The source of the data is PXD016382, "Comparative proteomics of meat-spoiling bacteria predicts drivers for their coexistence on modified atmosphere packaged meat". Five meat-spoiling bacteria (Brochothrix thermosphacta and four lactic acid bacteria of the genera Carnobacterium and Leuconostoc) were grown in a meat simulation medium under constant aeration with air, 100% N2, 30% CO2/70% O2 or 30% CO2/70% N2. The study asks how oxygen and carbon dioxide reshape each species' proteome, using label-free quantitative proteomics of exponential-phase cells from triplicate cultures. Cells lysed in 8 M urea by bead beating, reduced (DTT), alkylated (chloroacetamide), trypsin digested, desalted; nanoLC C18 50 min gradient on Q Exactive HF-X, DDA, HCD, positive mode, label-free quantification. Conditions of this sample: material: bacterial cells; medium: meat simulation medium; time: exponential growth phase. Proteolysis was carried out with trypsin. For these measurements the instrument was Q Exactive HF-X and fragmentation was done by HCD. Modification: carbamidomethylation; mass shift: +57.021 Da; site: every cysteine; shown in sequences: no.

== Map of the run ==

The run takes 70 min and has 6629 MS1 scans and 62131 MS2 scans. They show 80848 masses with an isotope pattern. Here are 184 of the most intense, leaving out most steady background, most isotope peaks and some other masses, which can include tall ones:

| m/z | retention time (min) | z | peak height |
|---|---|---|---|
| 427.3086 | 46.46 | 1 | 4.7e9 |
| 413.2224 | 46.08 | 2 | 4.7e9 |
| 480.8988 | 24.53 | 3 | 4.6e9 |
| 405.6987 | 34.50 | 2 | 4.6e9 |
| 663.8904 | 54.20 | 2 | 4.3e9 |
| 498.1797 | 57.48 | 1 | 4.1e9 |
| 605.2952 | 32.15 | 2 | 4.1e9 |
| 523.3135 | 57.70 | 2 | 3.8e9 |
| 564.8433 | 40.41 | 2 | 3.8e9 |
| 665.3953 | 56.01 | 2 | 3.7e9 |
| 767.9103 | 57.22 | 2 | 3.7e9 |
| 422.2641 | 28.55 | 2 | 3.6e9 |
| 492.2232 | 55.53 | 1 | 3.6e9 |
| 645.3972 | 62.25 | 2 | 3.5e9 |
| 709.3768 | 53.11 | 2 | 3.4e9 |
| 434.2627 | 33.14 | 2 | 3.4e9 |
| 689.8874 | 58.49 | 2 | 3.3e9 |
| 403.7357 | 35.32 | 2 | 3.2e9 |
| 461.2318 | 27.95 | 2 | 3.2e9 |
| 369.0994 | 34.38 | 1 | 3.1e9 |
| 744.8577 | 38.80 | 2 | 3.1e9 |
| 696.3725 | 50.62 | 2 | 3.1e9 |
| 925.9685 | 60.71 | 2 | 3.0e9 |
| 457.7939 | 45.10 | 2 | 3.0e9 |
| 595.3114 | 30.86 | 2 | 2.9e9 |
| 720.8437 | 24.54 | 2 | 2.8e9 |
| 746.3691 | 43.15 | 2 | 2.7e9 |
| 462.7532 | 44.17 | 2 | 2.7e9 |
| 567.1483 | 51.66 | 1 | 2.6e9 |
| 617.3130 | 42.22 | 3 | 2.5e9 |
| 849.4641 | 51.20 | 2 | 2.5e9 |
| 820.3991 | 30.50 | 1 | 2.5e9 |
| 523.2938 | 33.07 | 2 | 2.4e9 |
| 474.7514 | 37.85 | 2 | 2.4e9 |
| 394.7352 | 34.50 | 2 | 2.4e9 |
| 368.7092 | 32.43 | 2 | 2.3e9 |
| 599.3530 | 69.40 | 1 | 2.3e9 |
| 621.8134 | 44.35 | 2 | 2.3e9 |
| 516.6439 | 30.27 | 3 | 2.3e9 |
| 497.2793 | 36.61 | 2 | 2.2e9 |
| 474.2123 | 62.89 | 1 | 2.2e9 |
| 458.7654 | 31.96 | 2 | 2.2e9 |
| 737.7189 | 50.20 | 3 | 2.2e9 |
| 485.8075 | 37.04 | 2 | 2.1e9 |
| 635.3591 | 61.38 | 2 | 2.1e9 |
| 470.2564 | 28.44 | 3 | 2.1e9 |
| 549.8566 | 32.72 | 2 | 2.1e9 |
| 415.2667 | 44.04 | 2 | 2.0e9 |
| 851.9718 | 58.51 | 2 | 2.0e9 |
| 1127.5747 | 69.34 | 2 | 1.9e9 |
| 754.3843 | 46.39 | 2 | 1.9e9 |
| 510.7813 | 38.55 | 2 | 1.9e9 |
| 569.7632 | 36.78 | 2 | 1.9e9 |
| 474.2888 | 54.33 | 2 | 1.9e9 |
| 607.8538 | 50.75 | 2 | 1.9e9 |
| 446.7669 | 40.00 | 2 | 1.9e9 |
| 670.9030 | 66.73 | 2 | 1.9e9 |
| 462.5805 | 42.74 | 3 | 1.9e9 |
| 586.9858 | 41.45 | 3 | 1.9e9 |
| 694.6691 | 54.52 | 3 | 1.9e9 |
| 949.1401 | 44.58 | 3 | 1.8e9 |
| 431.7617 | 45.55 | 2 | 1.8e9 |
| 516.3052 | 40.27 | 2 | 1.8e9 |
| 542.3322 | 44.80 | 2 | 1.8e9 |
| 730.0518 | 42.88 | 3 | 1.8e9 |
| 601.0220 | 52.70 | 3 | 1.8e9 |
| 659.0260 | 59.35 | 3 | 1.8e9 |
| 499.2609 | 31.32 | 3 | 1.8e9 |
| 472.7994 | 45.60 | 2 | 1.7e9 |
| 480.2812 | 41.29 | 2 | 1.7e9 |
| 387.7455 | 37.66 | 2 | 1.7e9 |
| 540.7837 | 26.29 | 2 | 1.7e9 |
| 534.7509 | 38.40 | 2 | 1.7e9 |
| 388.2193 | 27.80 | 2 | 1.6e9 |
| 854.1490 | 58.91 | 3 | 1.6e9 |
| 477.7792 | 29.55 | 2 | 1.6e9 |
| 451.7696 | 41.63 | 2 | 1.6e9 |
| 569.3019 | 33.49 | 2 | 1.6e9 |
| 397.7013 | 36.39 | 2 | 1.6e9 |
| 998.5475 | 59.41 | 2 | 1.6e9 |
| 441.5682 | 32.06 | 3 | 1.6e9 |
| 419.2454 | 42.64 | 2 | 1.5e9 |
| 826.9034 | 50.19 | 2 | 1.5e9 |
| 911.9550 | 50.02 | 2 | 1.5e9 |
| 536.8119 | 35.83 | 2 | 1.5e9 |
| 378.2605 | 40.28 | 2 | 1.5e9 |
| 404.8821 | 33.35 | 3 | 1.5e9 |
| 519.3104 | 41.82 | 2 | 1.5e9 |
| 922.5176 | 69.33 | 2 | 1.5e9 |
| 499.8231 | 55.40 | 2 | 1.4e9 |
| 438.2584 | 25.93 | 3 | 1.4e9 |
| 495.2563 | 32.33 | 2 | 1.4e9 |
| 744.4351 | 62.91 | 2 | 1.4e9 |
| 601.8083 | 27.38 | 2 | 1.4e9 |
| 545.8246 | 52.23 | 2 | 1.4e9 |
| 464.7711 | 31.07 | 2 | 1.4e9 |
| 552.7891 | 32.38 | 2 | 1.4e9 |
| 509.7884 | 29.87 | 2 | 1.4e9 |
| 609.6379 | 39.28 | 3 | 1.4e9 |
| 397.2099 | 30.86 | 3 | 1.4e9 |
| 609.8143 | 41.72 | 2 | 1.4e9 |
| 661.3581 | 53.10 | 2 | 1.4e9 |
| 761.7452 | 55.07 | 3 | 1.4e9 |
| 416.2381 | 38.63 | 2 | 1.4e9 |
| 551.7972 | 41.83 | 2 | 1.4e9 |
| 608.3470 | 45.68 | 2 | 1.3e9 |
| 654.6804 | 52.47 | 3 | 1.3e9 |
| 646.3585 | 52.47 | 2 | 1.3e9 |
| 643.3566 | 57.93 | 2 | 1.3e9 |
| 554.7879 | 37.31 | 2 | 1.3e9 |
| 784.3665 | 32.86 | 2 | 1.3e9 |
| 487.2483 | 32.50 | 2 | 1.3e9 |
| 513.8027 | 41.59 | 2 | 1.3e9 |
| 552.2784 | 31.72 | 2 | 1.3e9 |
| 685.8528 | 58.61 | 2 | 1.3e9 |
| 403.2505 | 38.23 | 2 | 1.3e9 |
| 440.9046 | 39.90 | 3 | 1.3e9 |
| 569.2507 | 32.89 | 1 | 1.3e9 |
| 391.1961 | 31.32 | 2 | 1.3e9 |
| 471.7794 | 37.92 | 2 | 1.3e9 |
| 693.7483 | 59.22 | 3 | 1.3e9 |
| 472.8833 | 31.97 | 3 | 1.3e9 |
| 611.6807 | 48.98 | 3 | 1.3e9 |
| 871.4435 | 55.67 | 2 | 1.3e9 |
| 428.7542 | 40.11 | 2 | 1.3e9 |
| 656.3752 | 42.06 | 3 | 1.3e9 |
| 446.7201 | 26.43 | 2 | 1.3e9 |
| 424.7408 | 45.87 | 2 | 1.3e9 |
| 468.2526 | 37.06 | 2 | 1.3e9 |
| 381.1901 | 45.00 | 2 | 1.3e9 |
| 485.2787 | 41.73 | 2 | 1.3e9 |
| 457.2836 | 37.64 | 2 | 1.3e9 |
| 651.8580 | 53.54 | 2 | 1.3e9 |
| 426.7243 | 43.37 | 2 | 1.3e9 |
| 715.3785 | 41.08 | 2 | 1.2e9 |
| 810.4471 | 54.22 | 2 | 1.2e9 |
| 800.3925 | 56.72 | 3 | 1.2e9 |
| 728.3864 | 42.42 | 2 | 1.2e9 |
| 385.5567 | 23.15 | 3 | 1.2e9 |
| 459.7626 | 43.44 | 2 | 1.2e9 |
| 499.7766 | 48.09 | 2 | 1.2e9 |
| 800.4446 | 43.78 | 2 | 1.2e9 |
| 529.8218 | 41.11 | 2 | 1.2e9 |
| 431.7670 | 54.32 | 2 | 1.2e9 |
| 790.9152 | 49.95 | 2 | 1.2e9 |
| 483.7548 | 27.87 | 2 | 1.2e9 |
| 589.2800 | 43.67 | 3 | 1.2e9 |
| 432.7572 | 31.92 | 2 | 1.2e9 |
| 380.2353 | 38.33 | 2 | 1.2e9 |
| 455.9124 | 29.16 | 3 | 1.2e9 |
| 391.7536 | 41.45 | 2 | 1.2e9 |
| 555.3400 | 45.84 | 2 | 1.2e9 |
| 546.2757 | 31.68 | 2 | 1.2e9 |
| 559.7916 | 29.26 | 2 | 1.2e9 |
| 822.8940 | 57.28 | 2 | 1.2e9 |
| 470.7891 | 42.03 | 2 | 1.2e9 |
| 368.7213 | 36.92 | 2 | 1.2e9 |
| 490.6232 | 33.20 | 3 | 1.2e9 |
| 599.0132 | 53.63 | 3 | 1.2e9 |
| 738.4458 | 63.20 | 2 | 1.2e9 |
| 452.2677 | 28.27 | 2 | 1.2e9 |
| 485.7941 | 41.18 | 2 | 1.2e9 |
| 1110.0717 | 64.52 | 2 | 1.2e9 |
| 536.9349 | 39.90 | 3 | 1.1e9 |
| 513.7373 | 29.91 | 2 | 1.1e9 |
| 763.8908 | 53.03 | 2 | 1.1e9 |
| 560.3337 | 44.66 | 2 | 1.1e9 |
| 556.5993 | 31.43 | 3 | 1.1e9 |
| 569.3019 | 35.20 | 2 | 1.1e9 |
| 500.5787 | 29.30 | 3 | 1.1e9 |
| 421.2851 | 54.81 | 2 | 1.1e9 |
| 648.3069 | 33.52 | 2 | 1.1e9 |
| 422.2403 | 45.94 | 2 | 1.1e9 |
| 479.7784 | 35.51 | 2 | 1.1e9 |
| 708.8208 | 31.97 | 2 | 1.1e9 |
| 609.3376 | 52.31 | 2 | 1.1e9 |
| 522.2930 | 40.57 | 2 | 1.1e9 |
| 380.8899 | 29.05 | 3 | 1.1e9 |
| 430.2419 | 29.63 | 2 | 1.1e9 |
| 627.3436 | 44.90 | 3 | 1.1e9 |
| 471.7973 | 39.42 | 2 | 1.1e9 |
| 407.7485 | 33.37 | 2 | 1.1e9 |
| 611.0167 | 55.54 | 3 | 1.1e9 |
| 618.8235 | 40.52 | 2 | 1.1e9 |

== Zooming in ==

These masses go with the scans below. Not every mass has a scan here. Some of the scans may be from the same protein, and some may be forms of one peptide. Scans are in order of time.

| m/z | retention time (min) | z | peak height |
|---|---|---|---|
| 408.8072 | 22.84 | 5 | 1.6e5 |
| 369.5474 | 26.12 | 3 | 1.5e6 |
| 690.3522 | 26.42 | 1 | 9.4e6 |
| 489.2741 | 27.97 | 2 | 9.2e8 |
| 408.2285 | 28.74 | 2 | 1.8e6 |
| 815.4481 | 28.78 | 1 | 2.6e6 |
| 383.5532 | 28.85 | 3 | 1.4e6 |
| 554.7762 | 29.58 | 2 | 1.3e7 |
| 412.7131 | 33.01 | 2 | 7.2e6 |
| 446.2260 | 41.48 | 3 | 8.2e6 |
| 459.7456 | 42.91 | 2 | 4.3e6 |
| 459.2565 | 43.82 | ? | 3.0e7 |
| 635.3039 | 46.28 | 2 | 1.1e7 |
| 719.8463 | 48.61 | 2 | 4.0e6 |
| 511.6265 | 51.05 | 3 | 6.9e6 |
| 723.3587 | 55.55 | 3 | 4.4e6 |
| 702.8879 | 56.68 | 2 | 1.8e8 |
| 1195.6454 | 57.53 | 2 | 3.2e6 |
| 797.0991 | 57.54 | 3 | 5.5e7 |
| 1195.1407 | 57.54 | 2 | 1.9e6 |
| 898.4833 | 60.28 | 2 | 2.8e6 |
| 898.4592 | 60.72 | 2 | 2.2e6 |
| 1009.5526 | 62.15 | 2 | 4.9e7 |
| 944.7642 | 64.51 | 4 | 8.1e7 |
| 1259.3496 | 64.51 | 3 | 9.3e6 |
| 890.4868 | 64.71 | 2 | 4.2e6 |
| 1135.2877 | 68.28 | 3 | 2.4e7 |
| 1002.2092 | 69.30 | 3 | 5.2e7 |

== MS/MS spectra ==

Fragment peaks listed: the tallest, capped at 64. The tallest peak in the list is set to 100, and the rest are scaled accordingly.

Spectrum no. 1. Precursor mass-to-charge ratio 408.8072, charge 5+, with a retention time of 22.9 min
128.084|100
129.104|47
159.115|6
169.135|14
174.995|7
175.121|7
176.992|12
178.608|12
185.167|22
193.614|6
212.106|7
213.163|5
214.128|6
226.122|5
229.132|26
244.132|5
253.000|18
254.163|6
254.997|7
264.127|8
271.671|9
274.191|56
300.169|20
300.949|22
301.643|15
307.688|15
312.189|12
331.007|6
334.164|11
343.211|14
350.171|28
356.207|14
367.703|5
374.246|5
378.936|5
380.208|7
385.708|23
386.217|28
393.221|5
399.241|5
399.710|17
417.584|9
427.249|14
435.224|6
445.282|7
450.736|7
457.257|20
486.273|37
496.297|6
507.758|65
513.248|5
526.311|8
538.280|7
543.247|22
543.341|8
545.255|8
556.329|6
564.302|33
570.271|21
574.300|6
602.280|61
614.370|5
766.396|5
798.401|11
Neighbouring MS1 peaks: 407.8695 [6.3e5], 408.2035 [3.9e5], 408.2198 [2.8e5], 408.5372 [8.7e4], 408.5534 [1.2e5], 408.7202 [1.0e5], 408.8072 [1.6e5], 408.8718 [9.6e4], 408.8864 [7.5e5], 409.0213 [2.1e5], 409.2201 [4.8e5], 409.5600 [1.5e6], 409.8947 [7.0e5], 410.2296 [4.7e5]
Assignments: none made
Ranking: no reliable match

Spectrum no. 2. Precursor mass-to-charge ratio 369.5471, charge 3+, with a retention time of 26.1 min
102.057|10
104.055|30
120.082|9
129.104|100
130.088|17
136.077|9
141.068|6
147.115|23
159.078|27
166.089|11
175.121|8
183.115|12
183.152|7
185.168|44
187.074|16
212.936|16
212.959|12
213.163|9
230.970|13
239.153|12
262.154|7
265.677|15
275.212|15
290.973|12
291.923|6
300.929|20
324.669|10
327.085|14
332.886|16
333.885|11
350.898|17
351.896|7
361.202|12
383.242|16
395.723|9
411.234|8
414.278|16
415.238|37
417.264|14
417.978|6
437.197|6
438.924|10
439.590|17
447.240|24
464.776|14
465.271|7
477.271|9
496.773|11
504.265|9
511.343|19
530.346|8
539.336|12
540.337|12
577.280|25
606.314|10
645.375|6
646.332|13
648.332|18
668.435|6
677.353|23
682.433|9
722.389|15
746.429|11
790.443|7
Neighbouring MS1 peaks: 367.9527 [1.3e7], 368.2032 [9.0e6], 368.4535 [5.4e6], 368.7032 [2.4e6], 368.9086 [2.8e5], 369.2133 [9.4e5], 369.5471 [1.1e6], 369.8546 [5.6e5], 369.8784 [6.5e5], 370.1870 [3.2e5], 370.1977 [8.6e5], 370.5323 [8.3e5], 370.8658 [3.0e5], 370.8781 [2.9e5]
Assignments: 129.104 [y1-H2O]; 577.280 [b5]; 147.115 [y1]; 130.088 [y1-NH3]; 265.677 [y4++]; 417.264 [y3]; 361.202 [b3]; 746.429 [y6]; 120.082 [immonium F]; 530.346 [y4]; 645.375 [y5]
Ranking:
- RGFTN(+0.98)INRK	confident

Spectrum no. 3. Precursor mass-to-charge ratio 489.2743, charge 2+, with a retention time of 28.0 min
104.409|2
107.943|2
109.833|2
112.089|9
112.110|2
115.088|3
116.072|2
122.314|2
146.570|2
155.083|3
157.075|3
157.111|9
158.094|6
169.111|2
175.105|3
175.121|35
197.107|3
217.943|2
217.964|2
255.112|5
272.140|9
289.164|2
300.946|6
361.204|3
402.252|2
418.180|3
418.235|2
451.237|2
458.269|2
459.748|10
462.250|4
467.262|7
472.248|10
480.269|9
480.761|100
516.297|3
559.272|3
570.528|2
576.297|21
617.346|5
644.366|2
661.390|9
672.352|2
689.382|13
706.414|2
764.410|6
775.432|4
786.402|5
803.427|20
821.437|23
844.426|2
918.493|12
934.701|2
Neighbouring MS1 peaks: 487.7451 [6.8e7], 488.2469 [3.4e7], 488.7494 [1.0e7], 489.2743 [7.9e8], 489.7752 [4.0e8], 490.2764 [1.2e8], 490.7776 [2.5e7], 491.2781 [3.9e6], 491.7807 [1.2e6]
Relative to scan 2, the neutral mass is about 129.09 Da lighter. The peaks in common include scan 2's b3. Shifted by that mass: scan 2's y5 to 516.297 (y4 here), y6 to 617.346 (y5 here).
Assignments: 480.761 [parent-NH3++]; 175.121 [y1]; 821.437 [y7]; 576.297 [b5]; 803.427 [b7]; 689.382 [b6]; 157.111 [y1-H2O]; 272.140 [y2-NH3]; 480.269 [parent-H2O++]; 661.390 [a6]; 112.089 [immonium R-NH3]; 764.410 [y6]; 158.094 [y1-NH3]; 617.346 [y5]; 786.402 [b7-NH3]; 462.250 [b4]; 775.432 [a7]; 559.272 [b5-NH3]; 361.204 [b3]; 516.297 [y4]; 197.107 [b2-NH3]; 672.352 [b6-NH3]; 402.252 [y3]; 289.164 [y2]
Ranking:
- RGFTNINR	confident

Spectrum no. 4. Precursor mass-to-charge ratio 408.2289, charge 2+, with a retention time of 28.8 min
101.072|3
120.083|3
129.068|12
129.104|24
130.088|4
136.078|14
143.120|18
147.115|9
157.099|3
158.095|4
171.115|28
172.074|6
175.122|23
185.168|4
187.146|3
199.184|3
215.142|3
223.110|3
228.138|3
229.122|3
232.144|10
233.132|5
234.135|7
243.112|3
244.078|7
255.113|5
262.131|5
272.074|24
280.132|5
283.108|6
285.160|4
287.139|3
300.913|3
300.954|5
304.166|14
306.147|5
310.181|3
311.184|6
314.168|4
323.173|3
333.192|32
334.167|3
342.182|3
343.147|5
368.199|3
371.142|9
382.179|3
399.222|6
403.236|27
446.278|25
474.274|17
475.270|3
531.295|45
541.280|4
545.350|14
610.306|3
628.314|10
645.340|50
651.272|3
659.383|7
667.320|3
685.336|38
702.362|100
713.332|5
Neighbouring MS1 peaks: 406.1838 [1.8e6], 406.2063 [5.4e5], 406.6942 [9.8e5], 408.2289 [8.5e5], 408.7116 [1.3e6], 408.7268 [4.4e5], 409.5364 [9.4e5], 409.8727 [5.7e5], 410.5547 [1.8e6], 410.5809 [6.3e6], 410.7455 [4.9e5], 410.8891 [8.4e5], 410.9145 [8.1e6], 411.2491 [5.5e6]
Assignments: 702.362 [y7]; 645.340 [y6]; 531.295 [y5]; 685.336 [y7-NH3]; 171.115 [b2]; 403.236 [y3]; 175.122 [y1]; 143.120 [a2]; 474.274 [y4]; 304.166 [y2]; 129.068 [internal GA]; 628.314 [y6-NH3]; 399.222 [parent-H2O++]; 172.074 [internal GN]; 285.160 [b3]; 314.168 [y6-H2O++]; 158.095 [y1-NH3]; 243.112 [internal NGA]; 342.182 [b4]; 323.173 [y6++]; 101.072 [internal GA-CO]; 287.139 [y2-NH3]; 228.138 [internal GAV]; 229.122 [internal VE]
Ranking:
- LGNGAVER	confident

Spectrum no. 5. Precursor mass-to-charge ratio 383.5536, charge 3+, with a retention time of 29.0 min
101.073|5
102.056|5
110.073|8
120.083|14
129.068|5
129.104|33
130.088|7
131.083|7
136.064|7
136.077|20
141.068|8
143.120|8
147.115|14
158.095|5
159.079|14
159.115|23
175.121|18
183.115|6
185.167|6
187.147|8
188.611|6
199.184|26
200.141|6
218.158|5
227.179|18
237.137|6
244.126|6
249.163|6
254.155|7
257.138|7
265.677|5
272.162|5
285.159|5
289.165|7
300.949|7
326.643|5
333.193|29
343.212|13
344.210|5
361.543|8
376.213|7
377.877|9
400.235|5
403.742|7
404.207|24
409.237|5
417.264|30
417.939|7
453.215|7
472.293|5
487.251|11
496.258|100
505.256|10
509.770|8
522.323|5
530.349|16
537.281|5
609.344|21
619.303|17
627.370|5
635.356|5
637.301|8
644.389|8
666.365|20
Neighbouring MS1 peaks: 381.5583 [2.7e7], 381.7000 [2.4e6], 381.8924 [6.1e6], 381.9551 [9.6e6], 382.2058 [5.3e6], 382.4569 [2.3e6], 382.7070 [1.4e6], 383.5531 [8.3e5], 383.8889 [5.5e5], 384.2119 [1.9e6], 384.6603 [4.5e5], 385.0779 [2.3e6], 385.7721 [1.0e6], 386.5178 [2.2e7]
Relative to scan 2, this peptide measures about 42.02 Da heavier. Recurring here: scan 2's y1, y3, y4 and y4++. Moved by the same mass: scan 2's b5 to 619.303.
Assignments: 129.104 [y1-H2O]; 417.264 [y3]; 404.207 [b3]; 619.303 [b5]; 530.349 [y4]; 120.083 [immonium F]; 147.115 [y1]; 487.251 [b4-H2O]; 505.256 [b4]; 377.877 [parent-NH3+++]; 644.389 [y5]; 376.213 [a3]; 130.088 [y1-NH3]; 257.138 [b2]; 244.126 [b4-H2O++]; 627.370 [y5-NH3]; 265.677 [y4++]; 400.235 [y3-NH3]
Ranking:
- (+43.01)-RGFTNINRK	likely

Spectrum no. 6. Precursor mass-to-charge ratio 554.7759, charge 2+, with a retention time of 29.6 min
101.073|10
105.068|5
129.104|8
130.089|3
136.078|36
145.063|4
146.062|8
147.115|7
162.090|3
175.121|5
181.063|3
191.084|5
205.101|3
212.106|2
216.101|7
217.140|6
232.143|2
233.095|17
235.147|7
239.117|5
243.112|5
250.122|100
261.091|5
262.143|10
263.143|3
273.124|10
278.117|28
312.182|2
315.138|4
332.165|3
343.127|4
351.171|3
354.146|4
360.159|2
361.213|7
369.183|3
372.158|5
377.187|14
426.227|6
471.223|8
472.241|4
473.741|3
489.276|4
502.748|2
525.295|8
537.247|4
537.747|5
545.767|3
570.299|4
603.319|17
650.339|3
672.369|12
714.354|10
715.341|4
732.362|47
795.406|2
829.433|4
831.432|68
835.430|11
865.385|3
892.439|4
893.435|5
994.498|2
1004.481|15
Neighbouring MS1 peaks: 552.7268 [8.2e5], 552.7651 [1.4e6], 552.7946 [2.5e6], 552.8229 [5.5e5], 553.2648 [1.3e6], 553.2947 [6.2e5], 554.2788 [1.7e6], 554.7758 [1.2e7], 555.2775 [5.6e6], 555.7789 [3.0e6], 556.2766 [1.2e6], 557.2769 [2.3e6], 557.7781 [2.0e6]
Assignments: 250.122 [a2]; 831.432 [y7]; 732.362 [y6]; 136.078 [immonium Y]; 278.117 [b2]; 603.319 [y5]; 377.187 [b3]; 262.143 [y2]; 714.354 [y6-H2O]; 101.073 [immonium Q]; 129.104 [y1-H2O]; 471.223 [internal VENQ]; 147.115 [y1]; 361.213 [y3]; 235.147 [internal YV-CO]; 243.112 [internal NQ]; 261.091 [b2-NH3]; 372.158 [internal ENQ]; 354.146 [internal ENQ-H2O]; 715.341 [y6-NH3]; 489.276 [y4]; 130.089 [y1-NH3]; 545.767 [parent-H2O++]; 263.143 [internal YV]; 360.159 [b3-NH3]; 994.498 [y8]
Ranking:
- NYVENQVDK	confident
Another precursor seems to contribute: SGQYFVNHR (2+), giving 145.063 [b2]; 175.121 [y1]; 273.124 [b3]; 312.182 [y2]; 426.227 [y3]; 525.295 [y4]; 672.369 [y5]; 835.430 [y6]

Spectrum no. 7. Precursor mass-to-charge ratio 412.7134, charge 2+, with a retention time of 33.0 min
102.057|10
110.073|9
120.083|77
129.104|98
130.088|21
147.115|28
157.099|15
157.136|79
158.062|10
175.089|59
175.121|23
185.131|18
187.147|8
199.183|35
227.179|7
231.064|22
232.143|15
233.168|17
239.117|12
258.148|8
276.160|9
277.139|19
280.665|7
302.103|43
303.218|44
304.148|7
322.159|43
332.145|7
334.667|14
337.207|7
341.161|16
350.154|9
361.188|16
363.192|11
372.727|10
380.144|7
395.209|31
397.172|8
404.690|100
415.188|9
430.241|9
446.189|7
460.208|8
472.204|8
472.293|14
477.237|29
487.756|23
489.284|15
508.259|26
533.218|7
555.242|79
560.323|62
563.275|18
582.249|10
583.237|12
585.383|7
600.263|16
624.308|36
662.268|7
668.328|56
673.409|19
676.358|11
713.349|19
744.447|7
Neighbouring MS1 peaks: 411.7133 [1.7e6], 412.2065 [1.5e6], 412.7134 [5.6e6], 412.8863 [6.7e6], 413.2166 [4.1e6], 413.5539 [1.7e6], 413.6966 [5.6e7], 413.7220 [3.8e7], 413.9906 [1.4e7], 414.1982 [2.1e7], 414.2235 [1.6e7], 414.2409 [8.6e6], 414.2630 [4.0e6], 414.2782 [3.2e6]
Assignments: 129.104 [a2]; 555.242 [y4]; 668.328 [y5]; 395.209 [y3]; 175.121 [y1]; 157.099 [b2]; 334.667 [y5++]
Ranking:
- GVICGYR	probable

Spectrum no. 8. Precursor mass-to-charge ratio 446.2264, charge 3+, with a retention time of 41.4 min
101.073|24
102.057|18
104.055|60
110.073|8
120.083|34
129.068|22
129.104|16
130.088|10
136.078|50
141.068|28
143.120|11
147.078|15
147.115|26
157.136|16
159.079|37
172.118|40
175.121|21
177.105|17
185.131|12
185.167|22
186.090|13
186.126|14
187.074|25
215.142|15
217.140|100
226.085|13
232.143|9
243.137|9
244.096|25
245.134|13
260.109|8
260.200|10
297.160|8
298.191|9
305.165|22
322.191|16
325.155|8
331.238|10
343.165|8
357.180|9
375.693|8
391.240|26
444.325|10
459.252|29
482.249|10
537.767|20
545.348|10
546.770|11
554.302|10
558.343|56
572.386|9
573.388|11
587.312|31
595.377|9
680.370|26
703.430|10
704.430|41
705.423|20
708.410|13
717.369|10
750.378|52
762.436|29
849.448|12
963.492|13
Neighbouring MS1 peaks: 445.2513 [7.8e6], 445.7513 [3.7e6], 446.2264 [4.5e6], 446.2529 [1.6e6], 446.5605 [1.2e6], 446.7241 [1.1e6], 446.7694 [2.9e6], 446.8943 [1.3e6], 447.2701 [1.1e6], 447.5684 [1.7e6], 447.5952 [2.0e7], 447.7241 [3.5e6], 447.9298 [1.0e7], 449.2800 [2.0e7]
Assignments: 217.140 [a2]; 104.055 [immonium M]; 750.378 [y5]; 136.078 [immonium Y]; 120.083 [immonium F]; 587.312 [y4]; 459.252 [y3]; 101.073 [immonium Q]; 305.165 [y2-NH3]; 175.121 [y1]; 537.767 [y8-H2O++]; 102.057 [immonium E]; 322.191 [y2]; 245.134 [b2]; 963.492 [y7]; 849.448 [y6]; 546.770 [y8++]; 482.249 [y7++]; 357.180 [internal IEN]; 110.073 [immonium H]; 343.165 [internal ENV]; 325.155 [internal ENV-H2O]; 375.693 [y5++]
Ranking:
- MIENVYQHFR	confident

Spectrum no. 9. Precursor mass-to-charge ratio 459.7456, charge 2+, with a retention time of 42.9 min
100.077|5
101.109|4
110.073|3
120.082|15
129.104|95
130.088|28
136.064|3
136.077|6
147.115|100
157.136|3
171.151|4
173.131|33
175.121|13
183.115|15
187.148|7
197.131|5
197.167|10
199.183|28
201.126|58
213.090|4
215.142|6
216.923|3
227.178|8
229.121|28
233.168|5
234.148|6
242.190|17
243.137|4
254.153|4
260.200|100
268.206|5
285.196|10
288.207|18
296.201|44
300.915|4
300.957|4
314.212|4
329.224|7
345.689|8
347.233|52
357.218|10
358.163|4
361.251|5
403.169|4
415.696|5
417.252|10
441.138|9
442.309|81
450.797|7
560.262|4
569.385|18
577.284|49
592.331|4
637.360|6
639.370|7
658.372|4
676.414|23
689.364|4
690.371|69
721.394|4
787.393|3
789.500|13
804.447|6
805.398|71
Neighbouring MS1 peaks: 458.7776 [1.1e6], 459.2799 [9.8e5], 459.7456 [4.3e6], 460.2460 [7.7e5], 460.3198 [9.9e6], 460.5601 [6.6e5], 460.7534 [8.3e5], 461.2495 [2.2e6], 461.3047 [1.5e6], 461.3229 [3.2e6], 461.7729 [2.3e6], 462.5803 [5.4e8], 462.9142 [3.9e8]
Assignments: 805.398 [y6]; 690.371 [y5]; 201.126 [a2]; 577.284 [y4]; 229.121 [b2]; 288.207 [y2]; 175.121 [y1]; 417.252 [y3]; 345.689 [y5++]; 314.212 [a3]; 403.169 [internal ICE]; 560.262 [y4-NH3]; 787.393 [y6-H2O]
Ranking:
- IDICEIR	confident

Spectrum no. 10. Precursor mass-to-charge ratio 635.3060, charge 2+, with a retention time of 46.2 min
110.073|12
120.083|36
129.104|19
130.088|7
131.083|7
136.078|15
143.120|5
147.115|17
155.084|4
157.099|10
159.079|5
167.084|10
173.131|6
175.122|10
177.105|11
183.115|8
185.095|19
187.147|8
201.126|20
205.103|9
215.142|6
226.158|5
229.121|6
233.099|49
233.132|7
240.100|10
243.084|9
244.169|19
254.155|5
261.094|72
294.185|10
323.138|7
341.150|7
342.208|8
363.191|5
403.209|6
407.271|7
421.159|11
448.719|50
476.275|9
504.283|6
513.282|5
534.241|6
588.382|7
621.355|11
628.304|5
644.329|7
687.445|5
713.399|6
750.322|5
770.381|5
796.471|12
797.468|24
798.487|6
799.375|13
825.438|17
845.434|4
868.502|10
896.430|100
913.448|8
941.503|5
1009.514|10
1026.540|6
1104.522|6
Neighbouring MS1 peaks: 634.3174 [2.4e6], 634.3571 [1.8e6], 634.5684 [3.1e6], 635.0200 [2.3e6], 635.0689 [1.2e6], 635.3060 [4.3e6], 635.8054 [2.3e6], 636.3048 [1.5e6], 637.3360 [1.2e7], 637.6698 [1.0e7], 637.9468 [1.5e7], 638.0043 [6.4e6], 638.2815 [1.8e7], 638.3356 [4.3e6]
Assignments: 896.430 [y7]; 261.094 [b2]; 448.719 [y7++]; 233.099 [a2]; 201.126 [internal IS]; 129.104 [y1-H2O]; 147.115 [y1]; 136.078 [immonium Y]; 1009.514 [y8]; 243.084 [b2-H2O]; 183.115 [internal IS-H2O]; 130.088 [y1-NH3]; 173.131 [internal IS-CO]
Ranking:
- MEISYRNNDK	unlikely

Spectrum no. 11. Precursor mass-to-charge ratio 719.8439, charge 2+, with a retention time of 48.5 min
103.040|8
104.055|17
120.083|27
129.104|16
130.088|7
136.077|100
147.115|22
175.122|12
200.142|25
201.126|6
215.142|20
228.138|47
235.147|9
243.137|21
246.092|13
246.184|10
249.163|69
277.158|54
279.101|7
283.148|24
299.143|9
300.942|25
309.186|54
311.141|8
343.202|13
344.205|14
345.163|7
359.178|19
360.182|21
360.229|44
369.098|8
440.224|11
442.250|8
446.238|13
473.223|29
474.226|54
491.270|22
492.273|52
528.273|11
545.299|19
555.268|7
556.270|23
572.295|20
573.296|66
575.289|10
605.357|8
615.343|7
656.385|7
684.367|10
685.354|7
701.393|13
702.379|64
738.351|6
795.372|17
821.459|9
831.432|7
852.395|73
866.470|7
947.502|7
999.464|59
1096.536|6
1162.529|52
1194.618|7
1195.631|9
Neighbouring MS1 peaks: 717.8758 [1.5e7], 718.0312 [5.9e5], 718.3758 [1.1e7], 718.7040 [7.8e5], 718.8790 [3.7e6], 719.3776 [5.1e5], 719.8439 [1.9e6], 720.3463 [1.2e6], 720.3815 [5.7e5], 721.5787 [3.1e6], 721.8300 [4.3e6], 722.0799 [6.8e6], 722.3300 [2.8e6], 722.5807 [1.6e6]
Assignments: 136.077 [immonium Y]; 852.395 [y8]; 249.163 [a2]; 999.464 [y9]; 277.158 [b2]; 1162.529 [y10]; 120.083 [immonium F]; 795.372 [y7]; 446.238 [y4]; 175.122 [y1]; 440.224 [b3]; 575.289 [y5]; 738.351 [y6]
Ranking:
- LYYFGGYEAAER	confident

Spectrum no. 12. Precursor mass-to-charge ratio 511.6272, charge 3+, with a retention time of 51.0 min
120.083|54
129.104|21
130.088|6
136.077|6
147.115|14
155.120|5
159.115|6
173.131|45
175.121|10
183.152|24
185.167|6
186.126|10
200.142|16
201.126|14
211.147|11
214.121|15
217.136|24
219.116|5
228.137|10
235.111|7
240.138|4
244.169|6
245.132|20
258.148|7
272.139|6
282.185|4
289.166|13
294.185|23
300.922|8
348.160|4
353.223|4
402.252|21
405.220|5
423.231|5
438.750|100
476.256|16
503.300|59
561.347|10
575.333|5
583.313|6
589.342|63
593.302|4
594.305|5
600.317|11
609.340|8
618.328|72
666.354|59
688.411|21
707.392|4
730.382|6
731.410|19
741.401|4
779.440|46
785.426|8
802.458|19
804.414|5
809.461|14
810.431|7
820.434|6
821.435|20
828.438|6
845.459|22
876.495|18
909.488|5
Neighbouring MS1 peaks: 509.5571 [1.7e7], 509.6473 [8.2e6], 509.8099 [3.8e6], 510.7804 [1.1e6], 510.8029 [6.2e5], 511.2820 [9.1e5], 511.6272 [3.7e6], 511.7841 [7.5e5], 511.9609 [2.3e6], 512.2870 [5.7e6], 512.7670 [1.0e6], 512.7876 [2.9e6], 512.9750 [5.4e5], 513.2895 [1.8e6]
Assignments: 618.328 [y5]; 589.342 [b5]; 503.300 [y4]; 120.083 [immonium F]; 845.459 [y7]; 402.252 [y3]; 688.411 [b6]; 731.410 [y6]; 802.458 [b7]; 476.256 [b4]; 200.142 [internal NL-CO]; 214.121 [internal VN]; 289.166 [y2]; 600.317 [y5-H2O]; 175.121 [y1]; 186.126 [internal VN-CO]; 561.347 [a5]; 228.137 [internal NL]; 785.426 [b7-NH3]; 258.148 [b2]; 828.438 [y7-NH3]; 272.139 [y2-NH3]; 405.220 [b3]; 423.231 [y7++]; 219.116 [internal FA]; 348.160 [internal EFA]; 240.138 [b2-H2O]
Ranking:
- KEFAIVNLDTLNR	confident
Another precursor seems to contribute: FPIGSVEFK (2+), giving 147.115 [y1]; 245.132 [b2]; 294.185 [y2]; 666.354 [y6]; 730.382 [b7]; 779.440 [y7]; 876.495 [y8]

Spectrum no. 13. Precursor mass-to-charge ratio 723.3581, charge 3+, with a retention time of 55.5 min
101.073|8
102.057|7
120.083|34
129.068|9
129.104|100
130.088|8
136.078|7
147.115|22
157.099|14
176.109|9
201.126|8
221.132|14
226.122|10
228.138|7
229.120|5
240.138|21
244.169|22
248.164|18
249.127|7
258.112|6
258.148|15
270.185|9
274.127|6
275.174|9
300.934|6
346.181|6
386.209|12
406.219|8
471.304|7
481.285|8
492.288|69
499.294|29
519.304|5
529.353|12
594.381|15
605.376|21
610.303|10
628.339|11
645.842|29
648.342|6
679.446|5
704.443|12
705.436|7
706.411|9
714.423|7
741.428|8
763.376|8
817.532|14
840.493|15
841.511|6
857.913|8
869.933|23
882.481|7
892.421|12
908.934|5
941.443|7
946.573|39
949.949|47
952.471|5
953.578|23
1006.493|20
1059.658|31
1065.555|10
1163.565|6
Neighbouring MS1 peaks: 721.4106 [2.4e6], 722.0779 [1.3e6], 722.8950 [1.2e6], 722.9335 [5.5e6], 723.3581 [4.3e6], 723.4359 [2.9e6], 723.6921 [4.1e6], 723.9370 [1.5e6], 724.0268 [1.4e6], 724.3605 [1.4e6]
Assignments: 129.104 [a2]; 949.949 [y15++]; 869.933 [y14++]; 147.115 [y1]; 1006.493 [y16++]; 258.148 [y2-NH3]; 157.099 [b2]; 892.421 [y7]; 270.185 [b3]; 275.174 [y2]; 406.219 [y3]; 101.073 [immonium Q]; 763.376 [y6]; 130.088 [y1-NH3]; 102.057 [immonium E]; 941.443 [y15-NH3++]; 136.078 [immonium Y]; 648.342 [y5]; 1163.565 [b10]; 519.304 [y4]
Ranking:
- GVICGYRVEEIEDELMQK	confident
Another precursor seems to contribute: GAEKIELVLPFTK (2+), giving 129.068 [b2]; 248.164 [y2]; 258.112 [b3]; 386.209 [b4]; 492.288 [y4]; 499.294 [b5]; 605.376 [y5]; 628.339 [b6]; 704.443 [y6]; 741.428 [b7]; 817.532 [y7]; 840.493 [b8]; 946.573 [y8]; 953.578 [b9]; 1059.658 [y9]

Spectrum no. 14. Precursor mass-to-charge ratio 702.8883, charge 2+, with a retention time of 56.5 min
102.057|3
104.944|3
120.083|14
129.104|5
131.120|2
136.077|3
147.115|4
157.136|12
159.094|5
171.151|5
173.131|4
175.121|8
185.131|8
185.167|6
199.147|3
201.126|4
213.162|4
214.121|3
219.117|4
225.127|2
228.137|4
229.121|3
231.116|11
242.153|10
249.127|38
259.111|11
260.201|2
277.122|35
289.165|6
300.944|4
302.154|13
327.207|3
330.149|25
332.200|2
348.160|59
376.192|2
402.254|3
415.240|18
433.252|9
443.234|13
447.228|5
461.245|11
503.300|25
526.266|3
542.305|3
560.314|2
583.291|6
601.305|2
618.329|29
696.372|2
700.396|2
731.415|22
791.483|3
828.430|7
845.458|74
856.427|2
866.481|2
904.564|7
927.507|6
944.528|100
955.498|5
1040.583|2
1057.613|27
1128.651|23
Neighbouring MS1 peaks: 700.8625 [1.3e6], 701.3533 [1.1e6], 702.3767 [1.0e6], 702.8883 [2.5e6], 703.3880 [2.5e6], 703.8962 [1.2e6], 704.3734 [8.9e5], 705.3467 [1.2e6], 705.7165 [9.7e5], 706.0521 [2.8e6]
Compared with scan 12, this peptide measures about 128.10 Da lighter. Shared peaks include that scan's y1, y2, y3, y4, y5, y6 and y7. Moved by the same mass: that scan's b3 to 277.122 (b2 here), b4 to 348.160 (b3 here), b5 to 461.245 (b4 here), b6 to 560.314 (b5 here).
Assignments: 944.528 [y8]; 845.458 [y7]; 348.160 [b3]; 249.127 [a2]; 277.122 [b2]; 618.329 [y5]; 1057.613 [y9]; 330.149 [b3-H2O]; 503.300 [y4]; 1128.651 [y10]; 731.415 [y6]; 120.083 [immonium F]; 443.234 [b4-H2O]; 157.136 [internal AI-CO]; 461.245 [b4]; 259.111 [b2-H2O]; 433.252 [a4]; 175.121 [y1]; 185.131 [internal AI]; 828.430 [y7-NH3]; 927.507 [y8-NH3]; 289.165 [y2]; 185.167 [internal IV-CO]; 213.162 [internal IV]; 219.117 [internal FA]; 201.126 [internal LD-CO]; 228.137 [internal NL]; 229.121 [internal LD]; 214.121 [internal VN]; 102.057 [a1]; 402.254 [y3]; 327.207 [internal IVN]; 542.305 [b5-H2O]; 332.200 [internal FAI]; 601.305 [y5-NH3]; 1040.583 [y9-NH3]; 560.314 [b5]
Ranking:
- EFAIVNLDTLNR	confident

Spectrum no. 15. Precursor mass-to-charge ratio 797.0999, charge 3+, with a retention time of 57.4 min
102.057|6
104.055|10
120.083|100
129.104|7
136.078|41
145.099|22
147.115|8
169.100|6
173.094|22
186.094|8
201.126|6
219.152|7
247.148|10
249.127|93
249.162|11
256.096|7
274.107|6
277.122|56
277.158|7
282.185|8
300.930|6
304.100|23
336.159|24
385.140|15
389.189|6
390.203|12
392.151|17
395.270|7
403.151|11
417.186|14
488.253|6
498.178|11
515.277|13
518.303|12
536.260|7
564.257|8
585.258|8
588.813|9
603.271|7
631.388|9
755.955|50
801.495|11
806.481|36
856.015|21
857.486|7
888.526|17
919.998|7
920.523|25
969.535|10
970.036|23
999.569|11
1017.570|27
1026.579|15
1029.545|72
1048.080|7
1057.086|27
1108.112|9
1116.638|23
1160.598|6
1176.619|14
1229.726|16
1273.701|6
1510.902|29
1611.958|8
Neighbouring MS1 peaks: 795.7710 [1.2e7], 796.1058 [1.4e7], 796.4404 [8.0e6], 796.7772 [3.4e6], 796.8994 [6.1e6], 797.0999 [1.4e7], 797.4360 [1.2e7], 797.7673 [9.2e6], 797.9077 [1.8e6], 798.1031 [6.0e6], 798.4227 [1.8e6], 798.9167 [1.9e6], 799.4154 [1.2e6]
Assignments: 120.083 [immonium F]; 249.127 [a2]; 277.122 [b2]; 755.955 [y14++]; 806.481 [y15++]; 1510.902 [y14]; 1057.086 [y20++]; 1017.570 [y9]; 1116.638 [y10]; 856.015 [y16++]; 392.151 [b3]; 888.526 [y8]; 1229.726 [y11]; 390.203 [y3]; 518.303 [y4]; 999.569 [y19++]; 801.495 [y7]; 403.151 [internal EDGT]; 631.388 [y5]; 1611.958 [y15]; 147.115 [y1]; 282.185 [internal PAL]; 129.104 [y1-H2O]; 1048.080 [y20-H2O++]; 395.270 [internal PALL]; 256.096 [internal DGT-H2O]; 201.126 [internal VT]; 102.057 [immonium E]; 274.107 [internal DGT]; 169.100 [internal PA]
Ranking:
- FEDGTEVTPALLVESGIIKNEK	confident
Another precursor seems to contribute: GDMLFPIDQVASSGR (2+), giving 304.100 [b3]; 417.186 [b4]; 564.257 [b5]; 1029.545 [y10]; 1176.619 [y11]

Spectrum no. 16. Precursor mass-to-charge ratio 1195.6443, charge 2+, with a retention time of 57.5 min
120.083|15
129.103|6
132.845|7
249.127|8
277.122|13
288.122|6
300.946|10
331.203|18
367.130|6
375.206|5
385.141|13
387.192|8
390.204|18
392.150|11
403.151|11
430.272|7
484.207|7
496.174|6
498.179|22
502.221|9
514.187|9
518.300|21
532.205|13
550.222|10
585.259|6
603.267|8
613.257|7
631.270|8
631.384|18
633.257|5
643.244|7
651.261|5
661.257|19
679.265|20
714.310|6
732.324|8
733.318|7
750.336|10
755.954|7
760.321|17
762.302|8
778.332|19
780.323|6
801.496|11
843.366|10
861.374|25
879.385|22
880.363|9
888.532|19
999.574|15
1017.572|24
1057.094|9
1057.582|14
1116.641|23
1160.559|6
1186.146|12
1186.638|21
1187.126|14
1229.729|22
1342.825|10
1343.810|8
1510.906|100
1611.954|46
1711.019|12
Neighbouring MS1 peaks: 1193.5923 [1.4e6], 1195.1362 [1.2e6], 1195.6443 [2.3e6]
Assignments: 1510.906 [y14]; 1611.954 [y15]; 861.374 [b8-H2O]; 1017.572 [y9]; 1116.641 [y10]; 1229.729 [y11]; 879.385 [b8]; 518.300 [y4]; 1186.638 [parent-NH3++]; 679.265 [b6]; 661.257 [b6-H2O]; 888.532 [y8]; 778.332 [b7]; 390.204 [y3]; 631.384 [y5]; 760.321 [b7-H2O]; 120.083 [immonium F]; 999.574 [y19++]; 532.205 [b5-H2O]; 277.122 [b2]; 1186.146 [parent-H2O++]; 1711.019 [y16]; 403.151 [internal EDGT]; 392.150 [b3]; 801.496 [y7]; 750.336 [a7]; 1342.825 [y12]; 550.222 [b5]; 1057.094 [y20++]; 249.127 [a2]; 387.192 [internal GTEV]; 755.954 [y14++]; 288.122 [internal GTE]; 129.103 [y1-H2O]; 1160.559 [b11]
Ranking:
- FEDGTEVTPALLVESGIIKNEK picked at isotope +1	confident

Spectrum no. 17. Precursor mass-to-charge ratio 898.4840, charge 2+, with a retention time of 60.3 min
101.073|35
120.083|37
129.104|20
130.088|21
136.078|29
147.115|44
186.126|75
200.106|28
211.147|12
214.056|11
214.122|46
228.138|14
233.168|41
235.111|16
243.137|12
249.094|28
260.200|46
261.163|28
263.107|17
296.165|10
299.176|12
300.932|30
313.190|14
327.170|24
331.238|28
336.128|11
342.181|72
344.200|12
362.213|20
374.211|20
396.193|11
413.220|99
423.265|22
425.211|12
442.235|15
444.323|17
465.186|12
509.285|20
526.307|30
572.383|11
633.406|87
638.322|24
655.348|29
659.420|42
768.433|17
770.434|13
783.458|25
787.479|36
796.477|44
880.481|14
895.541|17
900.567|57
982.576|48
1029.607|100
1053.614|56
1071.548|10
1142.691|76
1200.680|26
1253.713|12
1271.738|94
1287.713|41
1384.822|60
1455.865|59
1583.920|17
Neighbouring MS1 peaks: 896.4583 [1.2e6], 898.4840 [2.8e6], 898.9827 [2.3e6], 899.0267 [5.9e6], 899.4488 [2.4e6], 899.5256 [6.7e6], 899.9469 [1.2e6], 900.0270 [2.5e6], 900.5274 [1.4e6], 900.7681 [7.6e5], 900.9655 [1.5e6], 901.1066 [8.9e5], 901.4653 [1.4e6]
Assignments: 633.406 [y5]; 1053.614 [y9]; 982.576 [y8]; 260.200 [y2]; 796.477 [y6]; 147.115 [y1]; 233.168 [a2]; 1287.713 [y11]; 120.083 [immonium F]; 136.078 [immonium Y]; 261.163 [b2]; 1200.680 [y10]; 423.265 [y3]; 130.088 [y1-NH3]; 362.213 [b3]; 374.211 [internal YPL]; 129.104 [y1-H2O]; 895.541 [y7]; 344.200 [b3-H2O]; 336.128 [internal TM(+15.99)S]
Ranking:
- IFTM(+15.99)SFASVYPLYIK	confident
Another precursor seems to contribute: NVQALEIELQSQLALK (2+), giving 214.122 [b2]; 331.238 [y3]; 342.181 [b3]; 413.220 [b4]; 444.323 [y4]; 526.307 [b5]; 572.383 [y5]; 655.348 [b6]; 659.420 [y6]; 768.433 [b7]; 787.479 [y7]; 900.567 [y8]; 1029.607 [y9]; 1142.691 [y10]; 1271.738 [y11]; 1384.822 [y12]; 1455.865 [y13]; 1583.920 [y14]

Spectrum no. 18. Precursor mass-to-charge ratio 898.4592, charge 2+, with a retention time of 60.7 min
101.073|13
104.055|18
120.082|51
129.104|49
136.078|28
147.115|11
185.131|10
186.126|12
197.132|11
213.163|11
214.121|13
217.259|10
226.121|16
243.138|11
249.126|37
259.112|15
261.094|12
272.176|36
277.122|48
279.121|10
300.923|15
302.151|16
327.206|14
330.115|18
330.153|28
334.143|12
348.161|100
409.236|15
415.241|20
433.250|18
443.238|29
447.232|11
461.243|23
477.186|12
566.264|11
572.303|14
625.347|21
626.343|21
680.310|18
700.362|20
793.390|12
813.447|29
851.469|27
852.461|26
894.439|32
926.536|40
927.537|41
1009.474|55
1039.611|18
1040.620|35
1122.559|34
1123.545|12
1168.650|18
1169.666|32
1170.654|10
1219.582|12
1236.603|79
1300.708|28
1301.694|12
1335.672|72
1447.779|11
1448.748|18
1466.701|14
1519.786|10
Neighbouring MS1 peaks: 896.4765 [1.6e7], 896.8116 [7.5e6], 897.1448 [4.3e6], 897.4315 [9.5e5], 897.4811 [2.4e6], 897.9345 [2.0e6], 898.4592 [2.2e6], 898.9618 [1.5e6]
Compared with scan 14, the neutral mass is about 391.14 Da heavier. Shared peaks include that scan's b2, b3 and b4. Moved by the same mass: that scan's y1 to 566.264 (y4 here), y2 to 680.310 (y5 here), y3 to 793.390 (y6 here), y4 to 894.439 (y7 here), y5 to 1009.474 (y8 here).
Assignments: 348.161 [b3]; 1236.603 [y10]; 1335.672 [y11]; 1009.474 [y8]; 120.082 [immonium F]; 277.122 [b2]; 249.126 [a2]; 1122.559 [y9]; 894.439 [y7]; 443.238 [b4-H2O]; 330.153 [b3-H2O]; 461.243 [b4]; 1448.748 [y12]; 680.310 [y5]; 433.250 [a4]; 259.112 [b2-H2O]; 327.206 [internal IVN]; 214.121 [internal VN]; 186.126 [internal VN-CO]; 793.390 [y6]; 1219.582 [y10-NH3]; 566.264 [y4]; 213.163 [internal IV]; 185.131 [internal AI]; 1519.786 [y13]
Ranking:
- EFAIVNLDTLNRFED	confident

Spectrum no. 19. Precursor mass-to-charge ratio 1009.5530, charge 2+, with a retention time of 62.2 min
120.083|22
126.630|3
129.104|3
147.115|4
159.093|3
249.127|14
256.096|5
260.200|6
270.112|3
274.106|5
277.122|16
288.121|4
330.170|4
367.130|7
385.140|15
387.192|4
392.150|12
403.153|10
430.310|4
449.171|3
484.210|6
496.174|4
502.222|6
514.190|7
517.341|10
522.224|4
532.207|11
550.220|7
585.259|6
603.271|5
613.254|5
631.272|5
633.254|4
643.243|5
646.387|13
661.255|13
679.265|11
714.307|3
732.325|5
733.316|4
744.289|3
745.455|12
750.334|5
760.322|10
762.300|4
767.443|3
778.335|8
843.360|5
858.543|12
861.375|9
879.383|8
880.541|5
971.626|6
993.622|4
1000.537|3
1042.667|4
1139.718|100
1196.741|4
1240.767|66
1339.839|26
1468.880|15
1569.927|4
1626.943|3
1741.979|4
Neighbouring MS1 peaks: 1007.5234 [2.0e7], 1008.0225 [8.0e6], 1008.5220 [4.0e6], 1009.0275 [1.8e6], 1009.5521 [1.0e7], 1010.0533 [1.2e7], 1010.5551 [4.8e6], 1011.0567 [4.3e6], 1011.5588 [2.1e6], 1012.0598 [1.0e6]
Relative to scan 15, the neutral mass is about 371.19 Da lighter. The peaks in common include that scan's b2, b3 and y1. Moved by the same mass: that scan's y5 to 260.200 (y2 here), y7 to 430.310 (y4 here), y8 to 517.341 (y5 here), y9 to 646.387 (y6 here), y10 to 745.455 (y7 here).
Assignments: 1139.718 [y11]; 1240.767 [y12]; 1339.839 [y13]; 120.083 [immonium F]; 277.122 [b2]; 1468.880 [y14]; 249.127 [a2]; 661.255 [b6-H2O]; 646.387 [y6]; 745.455 [y7]; 858.543 [y8]; 392.150 [b3]; 532.207 [b5-H2O]; 679.265 [b6]; 517.341 [y5]; 760.322 [b7-H2O]; 403.153 [internal EDGT]; 861.375 [b8-H2O]; 778.335 [b7]; 879.383 [b8]; 550.220 [b5]; 971.626 [y9]; 260.200 [y2]; 274.106 [internal DGT]; 256.096 [internal DGT-H2O]; 430.310 [y4]; 522.224 [a5]; 387.192 [internal GTEV]; 288.121 [internal GTE]; 1741.979 [y17]; 147.115 [y1]; 1569.927 [y15]; 330.170 [internal TEV]; 1042.667 [y10]; 1626.943 [y16]; 449.171 [b4]; 1000.537 [parent-H2O++]; 270.112 [internal GTE-H2O]; 129.104 [y1-H2O]
Ranking:
- FEDGTEVTPALLVESGIIK	confident

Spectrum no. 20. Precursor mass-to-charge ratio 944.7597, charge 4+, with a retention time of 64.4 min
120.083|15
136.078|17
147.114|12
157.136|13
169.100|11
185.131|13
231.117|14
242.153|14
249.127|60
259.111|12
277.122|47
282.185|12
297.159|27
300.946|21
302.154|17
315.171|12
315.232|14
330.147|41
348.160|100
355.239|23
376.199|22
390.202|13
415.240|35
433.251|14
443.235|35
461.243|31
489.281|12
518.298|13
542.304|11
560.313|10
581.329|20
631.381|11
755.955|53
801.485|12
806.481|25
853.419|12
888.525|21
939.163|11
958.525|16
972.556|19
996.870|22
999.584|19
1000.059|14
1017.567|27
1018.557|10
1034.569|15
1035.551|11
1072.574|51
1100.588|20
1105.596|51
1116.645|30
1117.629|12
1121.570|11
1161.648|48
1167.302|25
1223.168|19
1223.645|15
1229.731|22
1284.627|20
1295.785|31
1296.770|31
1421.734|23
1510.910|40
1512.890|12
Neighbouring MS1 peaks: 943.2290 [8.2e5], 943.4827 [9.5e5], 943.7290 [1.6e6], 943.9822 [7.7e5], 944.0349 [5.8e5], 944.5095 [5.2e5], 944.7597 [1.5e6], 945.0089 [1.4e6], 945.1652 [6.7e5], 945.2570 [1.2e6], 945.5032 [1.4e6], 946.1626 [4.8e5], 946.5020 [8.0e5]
Assignments: 348.160 [b3]; 249.127 [a2]; 755.955 [y14++]; 277.122 [b2]; 330.147 [b3-H2O]; 1510.910 [y14]; 443.235 [b4-H2O]; 461.243 [b4]; 1116.645 [y10]; 1017.567 [y9]; 806.481 [y15++]; 1167.302 [y32+++]; 1229.731 [y11]; 888.525 [y8]; 999.584 [y19++]; 120.083 [immonium F]; 433.251 [a4]; 390.202 [y3]; 157.136 [internal AI-CO]; 518.298 [y4]; 185.131 [internal AI]; 282.185 [internal PAL]; 147.114 [y1]; 259.111 [b2-H2O]; 801.485 [y7]; 542.304 [b5-H2O]; 169.100 [internal PA]; 631.381 [y5]; 560.313 [b5]
Ranking:
- EFAIVNLDTLN(+0.98)RFEDGTEVTPALLVESGIIKNEK	possible
- EFAIVN(+0.98)LDTLNRFEDGTEVTPALLVESGIIKNEK	unlikely
- EFAIVNLDTLNRFEDGTEVTPALLVESGIIKNEK picked at isotope +1	unlikely

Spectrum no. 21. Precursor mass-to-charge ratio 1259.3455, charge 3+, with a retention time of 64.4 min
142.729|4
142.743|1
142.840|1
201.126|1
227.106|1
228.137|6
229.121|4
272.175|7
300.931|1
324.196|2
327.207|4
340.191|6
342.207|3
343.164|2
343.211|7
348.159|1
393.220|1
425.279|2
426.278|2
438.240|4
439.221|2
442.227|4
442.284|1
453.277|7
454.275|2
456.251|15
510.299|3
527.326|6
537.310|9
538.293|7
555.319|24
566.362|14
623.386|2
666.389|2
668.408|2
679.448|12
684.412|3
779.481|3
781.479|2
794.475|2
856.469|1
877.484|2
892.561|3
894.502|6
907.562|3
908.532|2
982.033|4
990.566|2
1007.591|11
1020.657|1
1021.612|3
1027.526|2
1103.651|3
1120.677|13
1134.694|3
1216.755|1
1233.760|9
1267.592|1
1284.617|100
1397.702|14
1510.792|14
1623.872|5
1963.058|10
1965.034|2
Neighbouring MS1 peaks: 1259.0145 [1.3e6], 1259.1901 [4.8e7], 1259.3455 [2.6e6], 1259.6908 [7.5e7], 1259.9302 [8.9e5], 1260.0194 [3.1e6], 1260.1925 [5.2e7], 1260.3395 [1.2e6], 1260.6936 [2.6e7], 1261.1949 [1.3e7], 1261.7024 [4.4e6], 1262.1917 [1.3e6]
Assignments: none made
Ranking: unassigned

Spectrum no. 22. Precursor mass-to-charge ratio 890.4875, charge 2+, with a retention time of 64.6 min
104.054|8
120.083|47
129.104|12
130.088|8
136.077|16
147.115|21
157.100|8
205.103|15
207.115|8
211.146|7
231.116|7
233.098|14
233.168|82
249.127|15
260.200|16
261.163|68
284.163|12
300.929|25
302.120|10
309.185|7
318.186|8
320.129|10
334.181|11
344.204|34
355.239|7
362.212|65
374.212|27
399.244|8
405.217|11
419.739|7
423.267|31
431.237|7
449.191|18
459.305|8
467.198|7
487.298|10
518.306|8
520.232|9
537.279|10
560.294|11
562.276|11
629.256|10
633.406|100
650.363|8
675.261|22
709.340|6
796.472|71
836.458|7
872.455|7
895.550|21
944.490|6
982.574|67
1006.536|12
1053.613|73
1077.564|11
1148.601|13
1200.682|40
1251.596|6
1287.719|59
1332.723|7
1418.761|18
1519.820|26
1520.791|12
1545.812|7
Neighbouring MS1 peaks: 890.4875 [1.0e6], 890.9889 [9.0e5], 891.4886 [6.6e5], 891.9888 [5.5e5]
Relative to scan 17, the neutral mass is about 15.99 Da lighter. The peaks in common include that scan's y2, y3, y5, y6, y8, y9, y10 and y11.
Assignments: 633.406 [y5]; 233.168 [a2]; 1053.613 [y9]; 796.472 [y6]; 261.163 [b2]; 982.574 [y8]; 362.212 [b3]; 1287.719 [y11]; 120.083 [immonium F]; 1200.682 [y10]; 344.204 [b3-H2O]; 423.267 [y3]; 374.212 [internal YPL]; 1519.820 [y13]; 147.115 [y1]; 1418.761 [y12]; 260.200 [y2]; 136.077 [immonium Y]; 205.103 [internal TM-CO]; 249.127 [internal FT]; 233.098 [internal TM]; 129.104 [y1-H2O]; 562.276 [b5-H2O]; 405.217 [internal FASV]; 302.120 [internal TMS-H2O]; 320.129 [internal TMS]; 487.298 [internal PLYI]; 537.279 [internal YPLY]; 130.088 [y1-NH3]; 518.306 [y9-H2O++]; 104.054 [immonium M]; 211.146 [internal PL]; 231.116 [internal FT-H2O]
Ranking:
- IFTMSFASVYPLYIK	confident

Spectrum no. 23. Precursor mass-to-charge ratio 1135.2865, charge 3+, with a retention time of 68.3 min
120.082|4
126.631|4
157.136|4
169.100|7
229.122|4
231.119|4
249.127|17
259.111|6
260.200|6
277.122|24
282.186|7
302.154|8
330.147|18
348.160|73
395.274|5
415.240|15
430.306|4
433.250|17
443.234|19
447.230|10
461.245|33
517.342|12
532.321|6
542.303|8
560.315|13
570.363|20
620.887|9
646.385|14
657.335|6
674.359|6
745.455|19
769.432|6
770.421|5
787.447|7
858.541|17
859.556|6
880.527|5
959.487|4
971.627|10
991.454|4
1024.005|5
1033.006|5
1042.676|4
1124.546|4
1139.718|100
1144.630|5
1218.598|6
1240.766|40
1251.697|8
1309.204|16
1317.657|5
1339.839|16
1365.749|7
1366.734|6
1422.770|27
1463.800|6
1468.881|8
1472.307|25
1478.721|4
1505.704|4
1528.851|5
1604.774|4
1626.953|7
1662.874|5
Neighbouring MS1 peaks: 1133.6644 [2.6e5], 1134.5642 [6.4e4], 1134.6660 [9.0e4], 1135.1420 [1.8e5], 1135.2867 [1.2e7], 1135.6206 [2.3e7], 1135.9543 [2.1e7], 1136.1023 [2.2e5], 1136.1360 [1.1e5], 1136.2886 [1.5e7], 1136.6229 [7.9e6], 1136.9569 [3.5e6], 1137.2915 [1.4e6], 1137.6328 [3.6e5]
Relative to scan 19, this peptide measures about 1385.75 Da heavier. Shared peaks include scan 19's y7, y8, y9, y11, y12, y13, y14 and y16. Shifted by that mass: that scan's b2 to 1662.874 (b14 here).
Assignments: 1139.718 [y11]; 348.160 [b3]; 1240.766 [y12]; 461.245 [b4]; 1422.770 [y26++]; 1472.307 [y27++]; 277.122 [b2]; 570.363 [y11++]; 443.234 [b4-H2O]; 745.455 [y7]; 330.147 [b3-H2O]; 249.127 [a2]; 858.541 [y8]; 433.250 [a4]; 1309.204 [y24++]; 1339.839 [y13]; 646.385 [y6]; 560.315 [b5]; 517.342 [y5]; 971.627 [y9]; 620.887 [y12++]; 1251.697 [y23++]; 542.303 [b5-H2O]; 1468.881 [y14]; 787.447 [b7]; 282.186 [internal PAL]; 1365.749 [y25++]; 1626.953 [y16]; 169.100 [internal PA]; 674.359 [b6]; 1463.800 [y27-NH3++]; 259.111 [b2-H2O]; 532.321 [a5]; 657.335 [b6-NH3]; 260.200 [y2]; 769.432 [b7-H2O]; 1144.630 [y21++]; 770.421 [b7-NH3]; 1033.006 [b18++]; 1528.851 [y28++]; 1662.874 [b14]; 395.274 [internal PALL]; 1024.005 [b18-H2O++]; 959.487 [b17-H2O++]; 430.306 [y4]; 229.122 [internal LD]; 120.082 [immonium F]
Ranking:
- EFAIVNLDTLNRFEDGTEVTPALLVESGIIK	confident

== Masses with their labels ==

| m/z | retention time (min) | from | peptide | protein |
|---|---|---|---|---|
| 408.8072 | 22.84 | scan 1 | unknown | - |
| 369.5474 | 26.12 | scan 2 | RGFTN(+0.98)INRK | rplO |
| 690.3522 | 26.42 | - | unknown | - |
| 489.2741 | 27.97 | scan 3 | RGFTNINR | rplO |
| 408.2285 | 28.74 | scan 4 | LGNGAVER | rplO |
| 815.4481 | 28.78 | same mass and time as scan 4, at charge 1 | LGNGAVER | rplO |
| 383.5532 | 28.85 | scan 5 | (+43.01)-RGFTNINRK (uncertain) | rplO, if the peptide is right |
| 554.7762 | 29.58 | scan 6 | NYVENQVDK | RNA-binding protein (A0AAW9JZS2) |
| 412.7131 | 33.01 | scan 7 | GVICGYR | DUF2200 domain-containing protein (A0AAW9JX32) |
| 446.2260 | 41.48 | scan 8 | MIENVYQHFR | RNA-binding protein (A0AAW9JZS2) |
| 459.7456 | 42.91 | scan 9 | IDICEIR | RNA-binding protein (A0AAW9JZS2) |
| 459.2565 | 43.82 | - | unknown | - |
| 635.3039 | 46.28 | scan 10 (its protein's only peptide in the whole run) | MEISYRNNDK (only a guess) | Phage baseplate upper protein (A0AAW8R9V0), if the peptide is right (rests on one peptide) |
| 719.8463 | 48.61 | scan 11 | LYYFGGYEAAER | RNA-binding protein (A0AAW9JZS2) |
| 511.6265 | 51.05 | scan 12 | KEFAIVNLDTLNR | rplO |
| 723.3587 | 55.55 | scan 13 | GVICGYRVEEIEDELMQK | DUF2200 domain-containing protein (A0AAW9JX32) |
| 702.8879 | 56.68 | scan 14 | EFAIVNLDTLNR | rplO |
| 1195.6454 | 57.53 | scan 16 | FEDGTEVTPALLVESGIIKNEK picked at isotope +1 | rplO |
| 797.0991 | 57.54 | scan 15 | FEDGTEVTPALLVESGIIKNEK | rplO |
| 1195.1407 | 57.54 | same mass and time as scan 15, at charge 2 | FEDGTEVTPALLVESGIIKNEK | rplO |
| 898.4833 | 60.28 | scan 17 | IFTM(+15.99)SFASVYPLYIK | DUF2200 domain-containing protein (A0AAW9JX32) |
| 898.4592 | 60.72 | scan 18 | EFAIVNLDTLNRFED | rplO |
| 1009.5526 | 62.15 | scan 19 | FEDGTEVTPALLVESGIIK | rplO |
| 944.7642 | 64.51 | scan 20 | EFAIVNLDTLN(+0.98)RFEDGTEVTPALLVESGIIKNEK (uncertain) | rplO |
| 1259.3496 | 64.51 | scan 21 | unknown | - |
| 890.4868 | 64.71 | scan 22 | IFTMSFASVYPLYIK | DUF2200 domain-containing protein (A0AAW9JX32) |
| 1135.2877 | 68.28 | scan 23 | EFAIVNLDTLNRFEDGTEVTPALLVESGIIK | rplO |
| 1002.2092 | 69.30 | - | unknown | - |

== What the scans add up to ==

- Scans 2, 3, 4, 12, 14, 15, 16, 18, 19, 20 and 23: 10 peptides of Large ribosomal subunit protein uL15 (rplO, A0AAW9K873). These scans cover residues 64-106 and 112-119 of its 146 residues. Scan 5 may belong here too.
- Scans 6, 8, 9 and 11: 4 peptides of RNA-binding protein (RAK27_15945, A0AAW9JZS2). These scans cover residues 1-10, 58-69, 88-94 and 141-149 of its 259 residues.
- Scans 7, 13, 17 and 22: 3 peptides of DUF2200 domain-containing protein (RAK27_10985, A0AAW9JX32). These scans cover residues 6-20 and 76-93 of its 116 residues.